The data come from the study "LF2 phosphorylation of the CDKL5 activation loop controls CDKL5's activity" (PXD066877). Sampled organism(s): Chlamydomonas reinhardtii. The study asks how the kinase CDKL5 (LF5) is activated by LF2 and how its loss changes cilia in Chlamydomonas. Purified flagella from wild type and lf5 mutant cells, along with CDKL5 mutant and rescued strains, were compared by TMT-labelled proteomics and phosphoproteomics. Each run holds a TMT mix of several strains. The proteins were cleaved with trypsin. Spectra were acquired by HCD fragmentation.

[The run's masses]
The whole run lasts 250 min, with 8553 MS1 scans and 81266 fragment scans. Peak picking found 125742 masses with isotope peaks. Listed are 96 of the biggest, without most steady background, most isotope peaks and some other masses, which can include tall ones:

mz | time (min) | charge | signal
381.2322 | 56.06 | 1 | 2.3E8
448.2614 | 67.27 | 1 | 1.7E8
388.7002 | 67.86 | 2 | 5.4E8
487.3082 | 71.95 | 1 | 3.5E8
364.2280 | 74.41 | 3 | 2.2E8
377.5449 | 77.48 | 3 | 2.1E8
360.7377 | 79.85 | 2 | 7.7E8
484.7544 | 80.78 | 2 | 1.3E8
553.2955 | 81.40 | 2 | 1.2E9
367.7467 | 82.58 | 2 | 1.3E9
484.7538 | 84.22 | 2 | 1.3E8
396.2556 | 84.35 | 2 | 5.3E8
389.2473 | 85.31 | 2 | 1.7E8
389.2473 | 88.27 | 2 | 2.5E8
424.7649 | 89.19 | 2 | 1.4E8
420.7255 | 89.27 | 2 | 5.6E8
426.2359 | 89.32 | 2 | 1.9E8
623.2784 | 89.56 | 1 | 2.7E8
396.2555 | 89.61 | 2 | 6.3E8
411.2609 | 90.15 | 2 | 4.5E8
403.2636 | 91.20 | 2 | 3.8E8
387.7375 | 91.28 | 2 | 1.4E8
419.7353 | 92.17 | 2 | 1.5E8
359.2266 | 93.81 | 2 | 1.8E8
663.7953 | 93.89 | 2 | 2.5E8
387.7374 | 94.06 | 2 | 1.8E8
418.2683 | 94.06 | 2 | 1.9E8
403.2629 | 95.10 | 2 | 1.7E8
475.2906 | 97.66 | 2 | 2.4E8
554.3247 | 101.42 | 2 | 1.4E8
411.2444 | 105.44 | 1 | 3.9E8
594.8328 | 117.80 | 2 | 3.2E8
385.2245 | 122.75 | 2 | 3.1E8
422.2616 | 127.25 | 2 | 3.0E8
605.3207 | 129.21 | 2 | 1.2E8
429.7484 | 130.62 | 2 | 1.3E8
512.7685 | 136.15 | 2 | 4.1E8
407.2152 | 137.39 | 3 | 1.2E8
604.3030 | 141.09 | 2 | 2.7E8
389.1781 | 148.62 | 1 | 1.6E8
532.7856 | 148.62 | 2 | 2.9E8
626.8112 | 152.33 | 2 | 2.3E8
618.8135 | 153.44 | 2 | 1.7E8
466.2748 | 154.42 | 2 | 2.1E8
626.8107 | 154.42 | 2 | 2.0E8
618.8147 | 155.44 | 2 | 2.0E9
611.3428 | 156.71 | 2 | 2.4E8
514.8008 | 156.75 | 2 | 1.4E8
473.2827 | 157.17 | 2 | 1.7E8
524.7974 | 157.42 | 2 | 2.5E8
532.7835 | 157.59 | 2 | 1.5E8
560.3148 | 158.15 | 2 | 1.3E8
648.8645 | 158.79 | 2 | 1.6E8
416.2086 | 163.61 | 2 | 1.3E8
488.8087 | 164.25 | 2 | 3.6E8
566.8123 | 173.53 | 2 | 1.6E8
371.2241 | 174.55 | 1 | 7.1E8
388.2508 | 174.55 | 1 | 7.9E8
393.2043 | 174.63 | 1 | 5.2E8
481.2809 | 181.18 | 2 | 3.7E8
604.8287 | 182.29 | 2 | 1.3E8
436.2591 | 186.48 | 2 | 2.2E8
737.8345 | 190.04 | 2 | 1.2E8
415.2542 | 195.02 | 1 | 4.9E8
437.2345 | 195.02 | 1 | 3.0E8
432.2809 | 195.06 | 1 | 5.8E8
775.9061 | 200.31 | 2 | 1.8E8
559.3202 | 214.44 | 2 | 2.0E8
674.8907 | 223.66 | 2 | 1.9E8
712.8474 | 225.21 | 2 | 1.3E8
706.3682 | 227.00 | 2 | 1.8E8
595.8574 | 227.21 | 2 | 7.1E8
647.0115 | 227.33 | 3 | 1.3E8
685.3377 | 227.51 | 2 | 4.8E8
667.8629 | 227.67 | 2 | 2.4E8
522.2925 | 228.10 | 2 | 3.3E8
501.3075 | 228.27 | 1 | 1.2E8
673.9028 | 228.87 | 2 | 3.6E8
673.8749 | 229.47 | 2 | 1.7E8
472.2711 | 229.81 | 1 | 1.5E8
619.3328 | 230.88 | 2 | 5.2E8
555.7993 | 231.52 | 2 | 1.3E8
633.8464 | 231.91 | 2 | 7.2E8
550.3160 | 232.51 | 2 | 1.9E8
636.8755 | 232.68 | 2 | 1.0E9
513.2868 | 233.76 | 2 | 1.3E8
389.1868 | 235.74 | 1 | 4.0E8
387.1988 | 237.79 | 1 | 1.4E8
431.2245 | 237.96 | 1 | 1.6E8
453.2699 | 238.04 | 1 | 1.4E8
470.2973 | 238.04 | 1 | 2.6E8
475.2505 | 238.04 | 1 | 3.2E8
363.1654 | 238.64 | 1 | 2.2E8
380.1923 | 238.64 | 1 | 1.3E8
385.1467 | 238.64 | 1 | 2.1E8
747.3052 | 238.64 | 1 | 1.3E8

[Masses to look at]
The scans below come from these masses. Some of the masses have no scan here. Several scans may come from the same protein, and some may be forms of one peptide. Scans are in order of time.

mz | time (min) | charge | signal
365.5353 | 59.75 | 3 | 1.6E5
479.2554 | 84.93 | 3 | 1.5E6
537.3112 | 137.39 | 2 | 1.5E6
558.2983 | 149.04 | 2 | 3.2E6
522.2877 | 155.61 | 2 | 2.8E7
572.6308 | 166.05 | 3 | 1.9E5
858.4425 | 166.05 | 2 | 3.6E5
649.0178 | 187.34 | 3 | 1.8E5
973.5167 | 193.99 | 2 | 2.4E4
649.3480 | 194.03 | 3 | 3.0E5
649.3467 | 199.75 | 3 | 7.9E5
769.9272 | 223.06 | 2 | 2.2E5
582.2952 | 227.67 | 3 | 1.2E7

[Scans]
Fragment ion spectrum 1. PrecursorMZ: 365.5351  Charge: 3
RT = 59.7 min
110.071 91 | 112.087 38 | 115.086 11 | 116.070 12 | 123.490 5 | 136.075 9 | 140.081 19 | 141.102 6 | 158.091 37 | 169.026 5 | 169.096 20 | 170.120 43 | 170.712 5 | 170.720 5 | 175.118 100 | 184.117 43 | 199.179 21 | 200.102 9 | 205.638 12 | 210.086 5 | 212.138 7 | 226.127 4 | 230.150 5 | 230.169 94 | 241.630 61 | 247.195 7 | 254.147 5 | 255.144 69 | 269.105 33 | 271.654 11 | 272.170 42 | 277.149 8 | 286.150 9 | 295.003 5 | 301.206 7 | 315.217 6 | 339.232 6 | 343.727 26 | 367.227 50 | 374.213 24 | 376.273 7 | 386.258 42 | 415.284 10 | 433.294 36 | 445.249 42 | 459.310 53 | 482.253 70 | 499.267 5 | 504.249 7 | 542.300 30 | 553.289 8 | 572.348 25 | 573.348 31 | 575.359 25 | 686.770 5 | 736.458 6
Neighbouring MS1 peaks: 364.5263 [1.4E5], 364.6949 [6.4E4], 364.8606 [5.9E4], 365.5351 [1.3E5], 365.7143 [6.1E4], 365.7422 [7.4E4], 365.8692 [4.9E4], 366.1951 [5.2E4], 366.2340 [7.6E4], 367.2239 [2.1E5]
Peptide: (+229.16)-HDAPAAQR
Confidence: 0.99
Protein: PAS domain-containing protein (CHLRE_11g469500v5, A0A2K3D884)
Ion assignments: 175.118 (y1); 374.213 (y3); 445.249 (y4); 542.300 (y5); 271.654 (y5++); 367.227 (b1); 184.117 (b1++); 482.253 (b2); 241.630 (b2++); 553.289 (b3); 277.149 (b3++); 158.091 (y1-NH3); 286.150 (y2-NH3); 339.232 (a1); 141.102 (int(AP-CO)); 169.096 (int(AP)); 200.102 (int(AQ)); 110.071 (Imm-H); 112.087 (Imm-R-NH3); 230.169 (tag ion)

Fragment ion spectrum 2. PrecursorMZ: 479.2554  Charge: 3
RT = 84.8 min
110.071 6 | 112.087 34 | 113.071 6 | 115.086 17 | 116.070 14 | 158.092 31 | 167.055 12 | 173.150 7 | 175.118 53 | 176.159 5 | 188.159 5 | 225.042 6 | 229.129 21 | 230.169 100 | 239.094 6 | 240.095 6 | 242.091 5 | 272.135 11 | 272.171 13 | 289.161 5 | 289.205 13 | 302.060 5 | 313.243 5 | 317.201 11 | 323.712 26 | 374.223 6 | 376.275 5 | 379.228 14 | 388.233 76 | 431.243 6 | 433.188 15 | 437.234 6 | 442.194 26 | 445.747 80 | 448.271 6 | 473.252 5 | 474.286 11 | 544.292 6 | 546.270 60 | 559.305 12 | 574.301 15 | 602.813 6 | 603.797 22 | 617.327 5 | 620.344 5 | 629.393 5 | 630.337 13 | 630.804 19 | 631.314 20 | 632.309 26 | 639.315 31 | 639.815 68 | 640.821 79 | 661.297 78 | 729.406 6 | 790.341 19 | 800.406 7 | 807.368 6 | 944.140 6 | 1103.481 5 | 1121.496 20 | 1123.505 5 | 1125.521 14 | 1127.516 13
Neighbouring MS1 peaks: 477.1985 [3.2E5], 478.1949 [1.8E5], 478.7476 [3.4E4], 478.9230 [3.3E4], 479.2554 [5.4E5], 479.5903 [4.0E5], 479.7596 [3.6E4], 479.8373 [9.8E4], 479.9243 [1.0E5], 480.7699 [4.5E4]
Peptide: (+229.16)-SGGDDEK(+229.16)GGR
Confidence: 0.99
Protein: MIR domain-containing protein (CHLRE_16g665450v5, A0A2K3CTW4)
Ion assignments: 175.118 (y1); 289.161 (y3); 323.712 (y4++); 388.233 (y5++); 445.747 (y6++); 317.201 (b1); 374.223 (b2); 431.243 (b3); 546.270 (b4); 661.297 (b5); 790.341 (b6); 574.301 (b7++); 602.813 (b8++); 158.092 (y1-NH3); 272.135 (y3-NH3); 629.393 (y4-NH3); 379.228 (y5-H2O++); 437.234 (y6-NH3++); 289.205 (a1); 473.252 (parent-H2O+++); 112.087 (Imm-R-NH3); 230.169 (tag ion)

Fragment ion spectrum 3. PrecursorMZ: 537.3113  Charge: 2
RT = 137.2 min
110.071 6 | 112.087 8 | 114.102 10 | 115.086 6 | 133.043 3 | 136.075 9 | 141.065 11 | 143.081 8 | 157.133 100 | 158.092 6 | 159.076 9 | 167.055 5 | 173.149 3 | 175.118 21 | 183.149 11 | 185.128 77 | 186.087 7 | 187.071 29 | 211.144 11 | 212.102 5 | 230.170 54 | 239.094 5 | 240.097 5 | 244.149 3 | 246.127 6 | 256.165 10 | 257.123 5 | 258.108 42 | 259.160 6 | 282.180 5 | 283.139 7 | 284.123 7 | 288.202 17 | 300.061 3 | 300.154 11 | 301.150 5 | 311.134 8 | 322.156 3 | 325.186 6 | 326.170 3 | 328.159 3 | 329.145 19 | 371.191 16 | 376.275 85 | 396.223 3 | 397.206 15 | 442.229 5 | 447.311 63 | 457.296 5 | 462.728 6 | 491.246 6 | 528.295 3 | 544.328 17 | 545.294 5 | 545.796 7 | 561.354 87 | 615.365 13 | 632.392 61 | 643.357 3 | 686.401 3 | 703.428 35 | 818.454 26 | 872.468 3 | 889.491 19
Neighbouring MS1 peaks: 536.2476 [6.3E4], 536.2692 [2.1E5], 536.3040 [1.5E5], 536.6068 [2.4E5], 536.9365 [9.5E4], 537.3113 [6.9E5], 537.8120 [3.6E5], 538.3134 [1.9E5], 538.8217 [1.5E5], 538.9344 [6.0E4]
Peptide: ALADAANAK(+229.16)
Confidence: 0.99
Protein: MIR domain-containing protein (CHLRE_16g665450v5, A0A2K3CTW4)
Ion assignments: 376.275 (y1); 447.311 (y2); 561.354 (y3); 632.392 (y4); 703.428 (y5); 818.454 (y6); 889.491 (y7); 185.128 (b2); 256.165 (b3); 371.191 (b4); 442.229 (b5); 544.328 (y3-NH3); 615.365 (y4-NH3); 686.401 (y5-NH3); 872.468 (y7-NH3); 157.133 (a2); 115.086 (int(AA-CO)); 143.081 (int(AA)); 158.092 (int(AN-CO)); 159.076 (int(AD-CO)); 186.087 (int(AN)); 187.071 (int(AD)); 257.123 (int(AAN)); 258.108 (int(ADA)); 300.154 (int(LAD)); 328.159 (int(AANA)); 329.145 (int(ADAA)); 230.170 (tag ion)

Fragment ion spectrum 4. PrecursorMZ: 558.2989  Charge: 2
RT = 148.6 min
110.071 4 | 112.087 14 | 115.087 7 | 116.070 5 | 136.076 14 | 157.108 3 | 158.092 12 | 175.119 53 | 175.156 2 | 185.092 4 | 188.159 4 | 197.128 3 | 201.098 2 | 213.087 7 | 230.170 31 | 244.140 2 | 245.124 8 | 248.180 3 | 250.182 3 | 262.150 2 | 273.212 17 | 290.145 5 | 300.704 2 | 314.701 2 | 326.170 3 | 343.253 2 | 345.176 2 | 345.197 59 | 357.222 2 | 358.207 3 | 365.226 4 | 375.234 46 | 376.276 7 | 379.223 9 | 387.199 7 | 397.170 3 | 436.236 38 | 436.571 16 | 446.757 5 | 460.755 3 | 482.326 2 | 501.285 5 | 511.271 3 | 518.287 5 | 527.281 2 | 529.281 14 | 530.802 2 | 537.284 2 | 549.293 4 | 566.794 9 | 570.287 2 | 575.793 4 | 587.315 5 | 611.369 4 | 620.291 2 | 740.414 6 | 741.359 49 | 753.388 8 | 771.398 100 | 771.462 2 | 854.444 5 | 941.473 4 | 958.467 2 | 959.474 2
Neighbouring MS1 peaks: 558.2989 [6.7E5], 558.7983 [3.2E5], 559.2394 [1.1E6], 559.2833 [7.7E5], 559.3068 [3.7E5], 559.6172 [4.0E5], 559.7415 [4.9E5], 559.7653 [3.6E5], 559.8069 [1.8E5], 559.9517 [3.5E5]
Peptide: (+229.16)-DPSPDLSR
Confidence: 0.99
Protein: Uncharacterized protein (CHLRE_13g562100v5, A0A2K3CZ02)
Ion assignments: 175.119 (y1); 262.150 (y2); 375.234 (y3); 587.315 (y5); 771.398 (y7); 345.197 (b1); 529.281 (b3); 741.359 (b5); 854.444 (b6); 941.473 (b7); 157.108 (y1-H2O); 158.092 (y1-NH3); 244.140 (y2-H2O); 245.124 (y2-NH3); 357.222 (y3-H2O); 358.207 (y3-NH3); 570.287 (y5-NH3); 753.388 (y7-H2O); 511.271 (b3-H2O); 501.285 (a3); 549.293 (parent-H2O++); 185.092 (int(PS)); 213.087 (int(PD)); 326.170 (int(PDL)); 397.170 (int(PSPD)); 112.087 (Imm-R-NH3); 230.170 (tag ion)

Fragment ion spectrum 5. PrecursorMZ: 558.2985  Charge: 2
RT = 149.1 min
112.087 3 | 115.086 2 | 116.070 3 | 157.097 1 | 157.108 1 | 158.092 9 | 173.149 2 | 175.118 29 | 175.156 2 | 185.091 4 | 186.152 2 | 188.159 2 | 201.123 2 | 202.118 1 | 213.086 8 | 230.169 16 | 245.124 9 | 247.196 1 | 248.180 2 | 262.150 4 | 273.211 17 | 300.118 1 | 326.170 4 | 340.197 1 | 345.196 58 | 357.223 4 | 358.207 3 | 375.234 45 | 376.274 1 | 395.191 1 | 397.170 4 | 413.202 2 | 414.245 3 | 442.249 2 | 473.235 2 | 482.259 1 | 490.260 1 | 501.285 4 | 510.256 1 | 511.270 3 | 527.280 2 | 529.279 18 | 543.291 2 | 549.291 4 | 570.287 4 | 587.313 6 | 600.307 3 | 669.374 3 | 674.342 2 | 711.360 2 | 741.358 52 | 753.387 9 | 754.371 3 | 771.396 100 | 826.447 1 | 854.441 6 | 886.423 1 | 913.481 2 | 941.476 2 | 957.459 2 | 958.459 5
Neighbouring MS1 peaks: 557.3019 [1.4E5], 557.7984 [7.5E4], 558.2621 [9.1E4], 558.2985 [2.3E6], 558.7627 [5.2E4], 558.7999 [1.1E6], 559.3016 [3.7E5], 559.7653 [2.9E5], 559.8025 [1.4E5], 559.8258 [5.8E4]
The same precursor as scan 4. Recurring here: that scan's b5, b6, b7, y1, y2, y3, y5 and y7.
Peptide: (+229.16)-DPSPDLSR
Confidence: 0.99
Protein: Uncharacterized protein (CHLRE_13g562100v5, A0A2K3CZ02)
Ion assignments: 175.118 (y1); 262.150 (y2); 375.234 (y3); 490.260 (y4); 587.313 (y5); 674.342 (y6); 771.396 (y7); 345.196 (b1); 442.249 (b2); 529.279 (b3); 741.358 (b5); 854.441 (b6); 941.476 (b7); 157.108 (y1-H2O); 158.092 (y1-NH3); 245.124 (y2-NH3); 357.223 (y3-H2O); 358.207 (y3-NH3); 473.235 (y4-NH3); 570.287 (y5-NH3); 753.387 (y7-H2O); 754.371 (y7-NH3); 511.270 (b3-H2O); 501.285 (a3); 826.447 (a6); 913.481 (a7); 549.291 (parent-H2O++); 157.097 (int(PS-CO)); 185.091 (int(PS)); 201.123 (int(LS)); 213.086 (int(PD)); 300.118 (int(SPD)); 326.170 (int(PDL)); 397.170 (int(PSPD)); 413.202 (int(SPDL)); 510.256 (int(PSPDL)); 112.087 (Imm-R-NH3); 230.169 (tag ion)

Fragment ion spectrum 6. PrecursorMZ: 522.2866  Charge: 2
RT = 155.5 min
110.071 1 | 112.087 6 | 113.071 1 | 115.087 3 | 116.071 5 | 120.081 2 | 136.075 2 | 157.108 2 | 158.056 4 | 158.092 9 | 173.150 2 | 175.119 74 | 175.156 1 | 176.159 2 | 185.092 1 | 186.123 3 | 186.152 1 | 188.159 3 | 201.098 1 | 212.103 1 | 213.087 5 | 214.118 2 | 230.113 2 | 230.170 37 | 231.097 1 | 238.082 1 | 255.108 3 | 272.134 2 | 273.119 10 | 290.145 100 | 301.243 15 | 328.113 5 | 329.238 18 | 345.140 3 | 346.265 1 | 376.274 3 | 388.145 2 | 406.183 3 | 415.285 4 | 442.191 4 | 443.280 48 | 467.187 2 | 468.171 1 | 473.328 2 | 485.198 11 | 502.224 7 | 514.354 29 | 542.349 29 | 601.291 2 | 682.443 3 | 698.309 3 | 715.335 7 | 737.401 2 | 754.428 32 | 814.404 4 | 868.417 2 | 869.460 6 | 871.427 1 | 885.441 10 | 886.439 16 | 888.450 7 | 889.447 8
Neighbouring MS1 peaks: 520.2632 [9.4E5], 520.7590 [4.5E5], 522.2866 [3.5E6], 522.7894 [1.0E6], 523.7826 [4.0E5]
Peptide: (+229.16)-VNVPDDR
Confidence: 0.99
Protein: Obg-like ATPase 1 (CHLRE_02g104900v5, A8I495)
Ion assignments: 175.119 (y1); 290.145 (y2); 502.224 (y4); 601.291 (y5); 715.335 (y6); 329.238 (b1); 443.280 (b2); 542.349 (b3); 754.428 (b5); 869.460 (b6); 157.108 (y1-H2O); 158.092 (y1-NH3); 272.134 (y2-H2O); 273.119 (y2-NH3); 388.145 (y3-NH3); 485.198 (y4-NH3); 698.309 (y6-NH3); 737.401 (b5-NH3); 301.243 (a1); 415.285 (a2); 514.354 (a3); 185.092 (int(PD-CO)); 186.123 (int(NV-CO)); 213.087 (int(PD)); 214.118 (int(NV)); 328.113 (int(PDD)); 112.087 (Imm-R-NH3); 230.170 (tag ion)

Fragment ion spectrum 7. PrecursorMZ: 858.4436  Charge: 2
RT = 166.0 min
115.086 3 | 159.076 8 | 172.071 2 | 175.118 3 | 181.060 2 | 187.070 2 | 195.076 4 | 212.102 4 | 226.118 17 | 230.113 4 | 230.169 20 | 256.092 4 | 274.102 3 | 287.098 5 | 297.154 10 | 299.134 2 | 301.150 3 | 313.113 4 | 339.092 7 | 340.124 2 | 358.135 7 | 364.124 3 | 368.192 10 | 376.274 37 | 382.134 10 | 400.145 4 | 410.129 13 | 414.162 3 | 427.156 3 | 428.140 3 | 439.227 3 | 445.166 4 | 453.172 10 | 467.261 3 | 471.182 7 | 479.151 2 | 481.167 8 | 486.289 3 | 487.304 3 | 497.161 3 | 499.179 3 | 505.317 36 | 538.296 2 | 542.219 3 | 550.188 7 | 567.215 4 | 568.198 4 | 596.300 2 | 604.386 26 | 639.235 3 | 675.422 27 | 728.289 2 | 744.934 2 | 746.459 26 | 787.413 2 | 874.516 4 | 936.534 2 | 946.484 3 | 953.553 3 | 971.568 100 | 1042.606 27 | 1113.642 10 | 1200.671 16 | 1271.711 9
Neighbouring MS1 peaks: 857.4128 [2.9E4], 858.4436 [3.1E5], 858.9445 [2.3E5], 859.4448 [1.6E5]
Peptide: GNDSAASAAPQAAVEK(+229.16)
Confidence: 0.90
Not ruled out: GNDASASAAPQAAVEK(+229.16), 0.10
The peaks leave doubt about the order of one residue pair.
Protein: MIR domain-containing protein (CHLRE_16g665450v5, A0A2K3CTW4)
Ion assignments for the first candidate: 376.274 (y1); 505.317 (y2); 604.386 (y3); 675.422 (y4); 746.459 (y5); 874.516 (y6); 971.568 (y7); 1042.606 (y8); 1113.642 (y9); 1200.671 (y10); 1271.711 (y11); 172.071 (b2); 287.098 (b3); 445.166 (b5); 487.304 (y2-H2O); 953.553 (y7-H2O); 427.156 (b5-H2O); 428.140 (b5-NH3); 499.179 (b6-NH3); 728.289 (b9-NH3); 159.076 (int(SA)); 212.102 (int(SAA-H2O)); 226.118 (int(PQ)); 230.113 (int(SAA)); 256.092 (int(DSA-H2O)); 274.102 (int(DSA)); 297.154 (int(APQ)); 301.150 (int(AASA)); 368.192 (int(AAPQ)); 467.261 (int(PQAAV)); 596.300 (int(PQAAVE)); 230.169 (tag ion)

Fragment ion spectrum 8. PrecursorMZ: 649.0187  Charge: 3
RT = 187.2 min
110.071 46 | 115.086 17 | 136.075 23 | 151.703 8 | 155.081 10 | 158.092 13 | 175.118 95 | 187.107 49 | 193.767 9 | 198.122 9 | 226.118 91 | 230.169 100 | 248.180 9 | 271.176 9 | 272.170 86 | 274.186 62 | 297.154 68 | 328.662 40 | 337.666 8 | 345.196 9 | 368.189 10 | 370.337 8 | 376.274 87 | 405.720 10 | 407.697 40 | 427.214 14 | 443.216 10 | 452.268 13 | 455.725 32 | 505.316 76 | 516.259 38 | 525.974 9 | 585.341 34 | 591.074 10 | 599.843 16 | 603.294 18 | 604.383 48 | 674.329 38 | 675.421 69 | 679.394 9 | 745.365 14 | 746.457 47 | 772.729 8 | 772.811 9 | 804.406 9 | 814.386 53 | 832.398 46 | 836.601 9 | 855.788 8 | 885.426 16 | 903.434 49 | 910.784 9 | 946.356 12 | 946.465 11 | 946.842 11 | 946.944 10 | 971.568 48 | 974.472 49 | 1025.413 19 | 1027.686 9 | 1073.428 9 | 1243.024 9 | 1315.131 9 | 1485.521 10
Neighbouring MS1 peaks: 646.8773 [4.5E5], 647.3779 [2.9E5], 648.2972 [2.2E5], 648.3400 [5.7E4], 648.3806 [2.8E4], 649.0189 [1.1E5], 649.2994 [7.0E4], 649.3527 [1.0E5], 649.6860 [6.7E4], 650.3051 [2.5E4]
Relative to scan 7, this peptide measures about 229.16 Da heavier. Recurring here: that scan's y1, y2, y3, y4, y5 and y7. Shifted by that mass: that scan's b3 to 516.259, b5 to 674.329.
Peptide: (+229.16)-GNDSAASAAPQAAVEK(+229.16)
Confidence: 0.99
Protein: MIR domain-containing protein (CHLRE_16g665450v5, A0A2K3CTW4)
Ion assignments: 376.274 (y1); 505.316 (y2); 604.383 (y3); 675.421 (y4); 746.457 (y5); 971.568 (y7); 516.259 (b3); 603.294 (b4); 674.329 (b5); 745.365 (b6); 832.398 (b7); 903.434 (b8); 974.472 (b9); 814.386 (b7-H2O); 885.426 (b8-H2O); 804.406 (a7); 297.154 (int(APQ)); 368.189 (int(AAPQ)); 230.169 (tag ion)

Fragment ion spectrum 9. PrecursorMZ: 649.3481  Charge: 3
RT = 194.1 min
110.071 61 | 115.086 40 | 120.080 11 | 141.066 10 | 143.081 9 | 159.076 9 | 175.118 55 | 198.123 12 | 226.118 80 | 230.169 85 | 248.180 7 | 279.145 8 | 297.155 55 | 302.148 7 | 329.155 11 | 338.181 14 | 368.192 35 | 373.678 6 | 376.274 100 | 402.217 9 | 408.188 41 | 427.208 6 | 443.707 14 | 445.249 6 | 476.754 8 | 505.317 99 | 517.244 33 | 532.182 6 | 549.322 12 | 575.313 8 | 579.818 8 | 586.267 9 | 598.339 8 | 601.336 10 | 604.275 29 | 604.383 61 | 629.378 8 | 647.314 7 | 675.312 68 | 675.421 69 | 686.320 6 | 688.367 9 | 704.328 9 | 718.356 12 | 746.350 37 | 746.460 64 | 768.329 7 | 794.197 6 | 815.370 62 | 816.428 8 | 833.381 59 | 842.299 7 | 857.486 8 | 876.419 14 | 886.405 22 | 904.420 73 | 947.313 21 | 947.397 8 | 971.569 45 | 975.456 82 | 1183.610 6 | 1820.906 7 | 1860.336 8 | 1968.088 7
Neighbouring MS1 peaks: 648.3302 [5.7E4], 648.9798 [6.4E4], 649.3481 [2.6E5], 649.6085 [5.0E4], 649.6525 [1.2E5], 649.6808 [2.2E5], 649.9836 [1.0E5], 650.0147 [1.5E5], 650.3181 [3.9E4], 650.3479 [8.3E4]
Relative to scan 8, the neutral mass is about 0.99 Da heavier. Recurring here: that scan's y1, y2, y3, y4, y5 and y7. Moved by the same mass: that scan's b3 to 517.244, b4 to 604.275, b5 to 675.312, b6 to 746.350, b7 to 833.381.
Peptide: (+229.16)-GN(+0.98)DSAASAAPQAAVEK(+229.16)
Confidence: 0.98
Protein: MIR domain-containing protein (CHLRE_16g665450v5, A0A2K3CTW4)
Ion assignments: 376.274 (y1); 505.317 (y2); 604.383 (y3); 675.421 (y4); 746.460 (y5); 971.569 (y7); 402.217 (b2); 517.244 (b3); 604.275 (b4); 675.312 (b5); 746.350 (b6); 833.381 (b7); 904.420 (b8); 975.456 (b9); 857.486 (y6-NH3); 586.267 (b4-H2O); 815.370 (b7-H2O); 886.405 (b8-H2O); 647.314 (a5); 718.356 (a6); 876.419 (a8); 115.086 (int(AA-CO)); 141.066 (int(SA-H2O)); 143.081 (int(AA)); 159.076 (int(SA)); 198.123 (int(PQ-CO)); 226.118 (int(PQ)); 297.155 (int(APQ)); 368.192 (int(AAPQ)); 230.169 (tag ion)

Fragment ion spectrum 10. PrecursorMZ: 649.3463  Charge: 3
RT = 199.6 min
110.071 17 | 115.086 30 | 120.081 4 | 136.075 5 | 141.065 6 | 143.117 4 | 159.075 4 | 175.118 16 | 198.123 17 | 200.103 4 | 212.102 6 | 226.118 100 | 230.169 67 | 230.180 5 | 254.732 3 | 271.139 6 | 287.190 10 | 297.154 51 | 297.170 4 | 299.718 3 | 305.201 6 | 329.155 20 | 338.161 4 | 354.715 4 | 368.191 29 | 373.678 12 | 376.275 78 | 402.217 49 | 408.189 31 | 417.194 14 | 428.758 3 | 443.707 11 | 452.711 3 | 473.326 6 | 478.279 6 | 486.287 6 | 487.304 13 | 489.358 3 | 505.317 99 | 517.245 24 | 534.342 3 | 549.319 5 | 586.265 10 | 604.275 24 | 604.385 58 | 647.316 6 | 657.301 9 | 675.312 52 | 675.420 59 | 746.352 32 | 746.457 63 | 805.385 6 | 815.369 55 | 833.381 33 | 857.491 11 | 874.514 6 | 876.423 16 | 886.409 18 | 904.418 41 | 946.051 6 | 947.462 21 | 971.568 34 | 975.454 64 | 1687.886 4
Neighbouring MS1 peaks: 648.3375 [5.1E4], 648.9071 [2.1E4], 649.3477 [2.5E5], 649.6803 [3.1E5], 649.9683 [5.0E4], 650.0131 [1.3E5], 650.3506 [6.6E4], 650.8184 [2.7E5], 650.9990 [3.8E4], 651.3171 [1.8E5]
Same precursor as scan 9, but 6 min later. Shared peaks include that scan's b8, b9, y1, y2, y3, y4, y5 and y7.
Peptide: (+229.16)-GN(+0.98)DSAASAAPQAAVEK(+229.16)
Confidence: 0.99
Protein: MIR domain-containing protein (CHLRE_16g665450v5, A0A2K3CTW4)
Ion assignments: 376.275 (y1); 505.317 (y2); 604.385 (y3); 675.420 (y4); 746.457 (y5); 874.514 (y6); 971.568 (y7); 486.287 (y7++); 287.190 (b1); 402.217 (b2); 517.245 (b3); 604.275 (b4); 675.312 (b5); 746.352 (b6); 833.381 (b7); 904.418 (b8); 975.454 (b9); 487.304 (y2-H2O); 857.491 (y6-NH3); 428.758 (y6-H2O++); 586.265 (b4-H2O); 657.301 (b5-H2O); 815.369 (b7-H2O); 886.409 (b8-H2O); 647.316 (a5); 805.385 (a7); 876.423 (a8); 947.462 (a9); 141.065 (int(SA-H2O)); 159.075 (int(SA)); 198.123 (int(PQ-CO)); 200.103 (int(QA)); 226.118 (int(PQ)); 271.139 (int(QAA)); 297.154 (int(APQ)); 368.191 (int(AAPQ)); 230.169 (tag ion)

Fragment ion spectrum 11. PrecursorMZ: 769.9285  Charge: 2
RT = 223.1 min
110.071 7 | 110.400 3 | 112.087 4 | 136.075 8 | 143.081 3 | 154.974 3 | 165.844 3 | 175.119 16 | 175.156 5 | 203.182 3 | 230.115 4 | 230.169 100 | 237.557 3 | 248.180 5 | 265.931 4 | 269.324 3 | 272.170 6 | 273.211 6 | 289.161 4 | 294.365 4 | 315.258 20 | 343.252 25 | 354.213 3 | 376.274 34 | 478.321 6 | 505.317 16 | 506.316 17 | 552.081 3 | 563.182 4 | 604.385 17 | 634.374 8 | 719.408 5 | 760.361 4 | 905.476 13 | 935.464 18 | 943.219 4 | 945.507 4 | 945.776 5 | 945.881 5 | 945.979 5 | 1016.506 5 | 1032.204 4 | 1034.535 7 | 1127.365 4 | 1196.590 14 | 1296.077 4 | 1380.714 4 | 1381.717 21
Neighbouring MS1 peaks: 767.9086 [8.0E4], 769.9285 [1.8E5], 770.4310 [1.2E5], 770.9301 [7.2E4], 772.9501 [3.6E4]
Peptide: (+229.16)-LYQGEDVEK(+229.16)
Confidence: 0.99
Protein: MIR domain-containing protein (CHLRE_16g665450v5, A0A2K3CTW4)
Ion assignments: 376.274 (y1); 505.317 (y2); 604.385 (y3); 719.408 (y4); 905.476 (y6); 1196.590 (y8); 343.252 (b1); 506.316 (b2); 634.374 (b3); 935.464 (b6); 1034.535 (b7); 315.258 (a1); 478.321 (a2); 136.075 (Imm-Y); 230.169 (tag ion)

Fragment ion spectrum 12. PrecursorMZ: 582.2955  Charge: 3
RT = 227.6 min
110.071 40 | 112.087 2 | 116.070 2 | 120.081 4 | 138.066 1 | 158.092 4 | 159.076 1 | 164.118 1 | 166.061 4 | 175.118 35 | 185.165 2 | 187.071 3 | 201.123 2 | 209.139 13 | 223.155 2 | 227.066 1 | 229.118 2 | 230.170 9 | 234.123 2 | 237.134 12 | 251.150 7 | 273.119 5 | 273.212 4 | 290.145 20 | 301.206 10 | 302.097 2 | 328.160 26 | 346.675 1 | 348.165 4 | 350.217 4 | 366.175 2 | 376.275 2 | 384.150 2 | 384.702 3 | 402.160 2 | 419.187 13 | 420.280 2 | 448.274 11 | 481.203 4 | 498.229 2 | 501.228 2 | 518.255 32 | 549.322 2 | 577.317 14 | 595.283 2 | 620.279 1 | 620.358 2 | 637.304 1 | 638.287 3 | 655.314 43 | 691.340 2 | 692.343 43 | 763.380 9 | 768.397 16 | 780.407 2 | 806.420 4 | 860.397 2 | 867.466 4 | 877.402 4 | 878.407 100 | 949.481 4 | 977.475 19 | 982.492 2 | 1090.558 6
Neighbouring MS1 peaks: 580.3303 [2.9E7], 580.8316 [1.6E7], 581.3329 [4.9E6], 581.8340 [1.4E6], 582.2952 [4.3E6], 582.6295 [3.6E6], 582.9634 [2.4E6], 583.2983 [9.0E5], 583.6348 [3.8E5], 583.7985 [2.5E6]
Peptide: (+229.16)-AFEDADVIHVEDR
Confidence: 0.99
Protein: Obg-like ATPase 1 (CHLRE_02g104900v5, A8I495)
Ion assignments: 175.118 (y1); 290.145 (y2); 419.187 (y3); 518.255 (y4); 655.314 (y5); 328.160 (y5++); 768.397 (y6); 384.702 (y6++); 867.466 (y7); 982.492 (y8); 301.206 (b1); 448.274 (b2); 577.317 (b3); 692.343 (b4); 763.380 (b5); 878.407 (b6); 977.475 (b7); 1090.558 (b8); 158.092 (y1-NH3); 273.119 (y2-NH3); 402.160 (y3-NH3); 501.228 (y4-NH3); 637.304 (y5-H2O); 638.287 (y5-NH3); 860.397 (b6-H2O); 273.212 (a1); 420.280 (a2); 549.322 (a3); 949.481 (a7); 159.076 (int(DA-CO)); 187.071 (int(DA)); 201.123 (int(VE-CO)); 209.139 (int(HV-CO)); 223.155 (int(IH-CO)); 229.118 (int(VE)); 237.134 (int(HV)); 251.150 (int(IH)); 302.097 (int(DAD)); 348.165 (int(HVE-H2O)); 350.217 (int(VIH)); 366.175 (int(HVE)); 481.203 (int(HVED)); 110.071 (Imm-H); 112.087 (Imm-R-NH3); 120.081 (Imm-F); 230.170 (tag ion)

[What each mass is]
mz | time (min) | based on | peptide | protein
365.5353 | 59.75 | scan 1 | (+229.16)-HDAPAAQR | PAS domain-containing protein (A0A2K3D884)
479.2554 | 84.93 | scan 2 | (+229.16)-SGGDDEK(+229.16)GGR | MIR domain-containing protein (A0A2K3CTW4)
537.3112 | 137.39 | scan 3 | ALADAANAK(+229.16) | MIR domain-containing protein (A0A2K3CTW4)
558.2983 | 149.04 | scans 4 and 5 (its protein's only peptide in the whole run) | (+229.16)-DPSPDLSR | Uncharacterized protein (A0A2K3CZ02) (rests on one peptide)
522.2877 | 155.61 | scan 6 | (+229.16)-VNVPDDR | Obg-like ATPase 1 (A8I495)
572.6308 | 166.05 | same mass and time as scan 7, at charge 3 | GNDSAASAAPQAAVEK(+229.16) | MIR domain-containing protein (A0A2K3CTW4)
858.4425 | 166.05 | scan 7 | GNDSAASAAPQAAVEK(+229.16) | MIR domain-containing protein (A0A2K3CTW4)
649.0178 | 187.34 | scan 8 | (+229.16)-GNDSAASAAPQAAVEK(+229.16) | MIR domain-containing protein (A0A2K3CTW4)
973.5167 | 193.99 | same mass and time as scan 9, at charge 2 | (+229.16)-GN(+0.98)DSAASAAPQAAVEK(+229.16) | MIR domain-containing protein (A0A2K3CTW4)
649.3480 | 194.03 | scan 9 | (+229.16)-GN(+0.98)DSAASAAPQAAVEK(+229.16) | MIR domain-containing protein (A0A2K3CTW4)
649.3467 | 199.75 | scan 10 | (+229.16)-GN(+0.98)DSAASAAPQAAVEK(+229.16) | MIR domain-containing protein (A0A2K3CTW4)
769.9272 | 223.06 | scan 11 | (+229.16)-LYQGEDVEK(+229.16) | MIR domain-containing protein (A0A2K3CTW4)
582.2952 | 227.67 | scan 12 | (+229.16)-AFEDADVIHVEDR | Obg-like ATPase 1 (A8I495)

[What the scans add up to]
- Scans 2, 3, 7, 8, 9, 10 and 11: 4 peptides of MIR domain-containing protein (CHLRE_16g665450v5, A0A2K3CTW4). These scans cover residues 2642-2650, 2859-2868, 2881-2896 and 3194-3202 of its 3210 residues.
- Scans 6 and 12: 2 peptides of Obg-like ATPase 1 (CHLRE_02g104900v5, A8I495). These scans cover residues 63-69 and 125-137 of its 391 residues.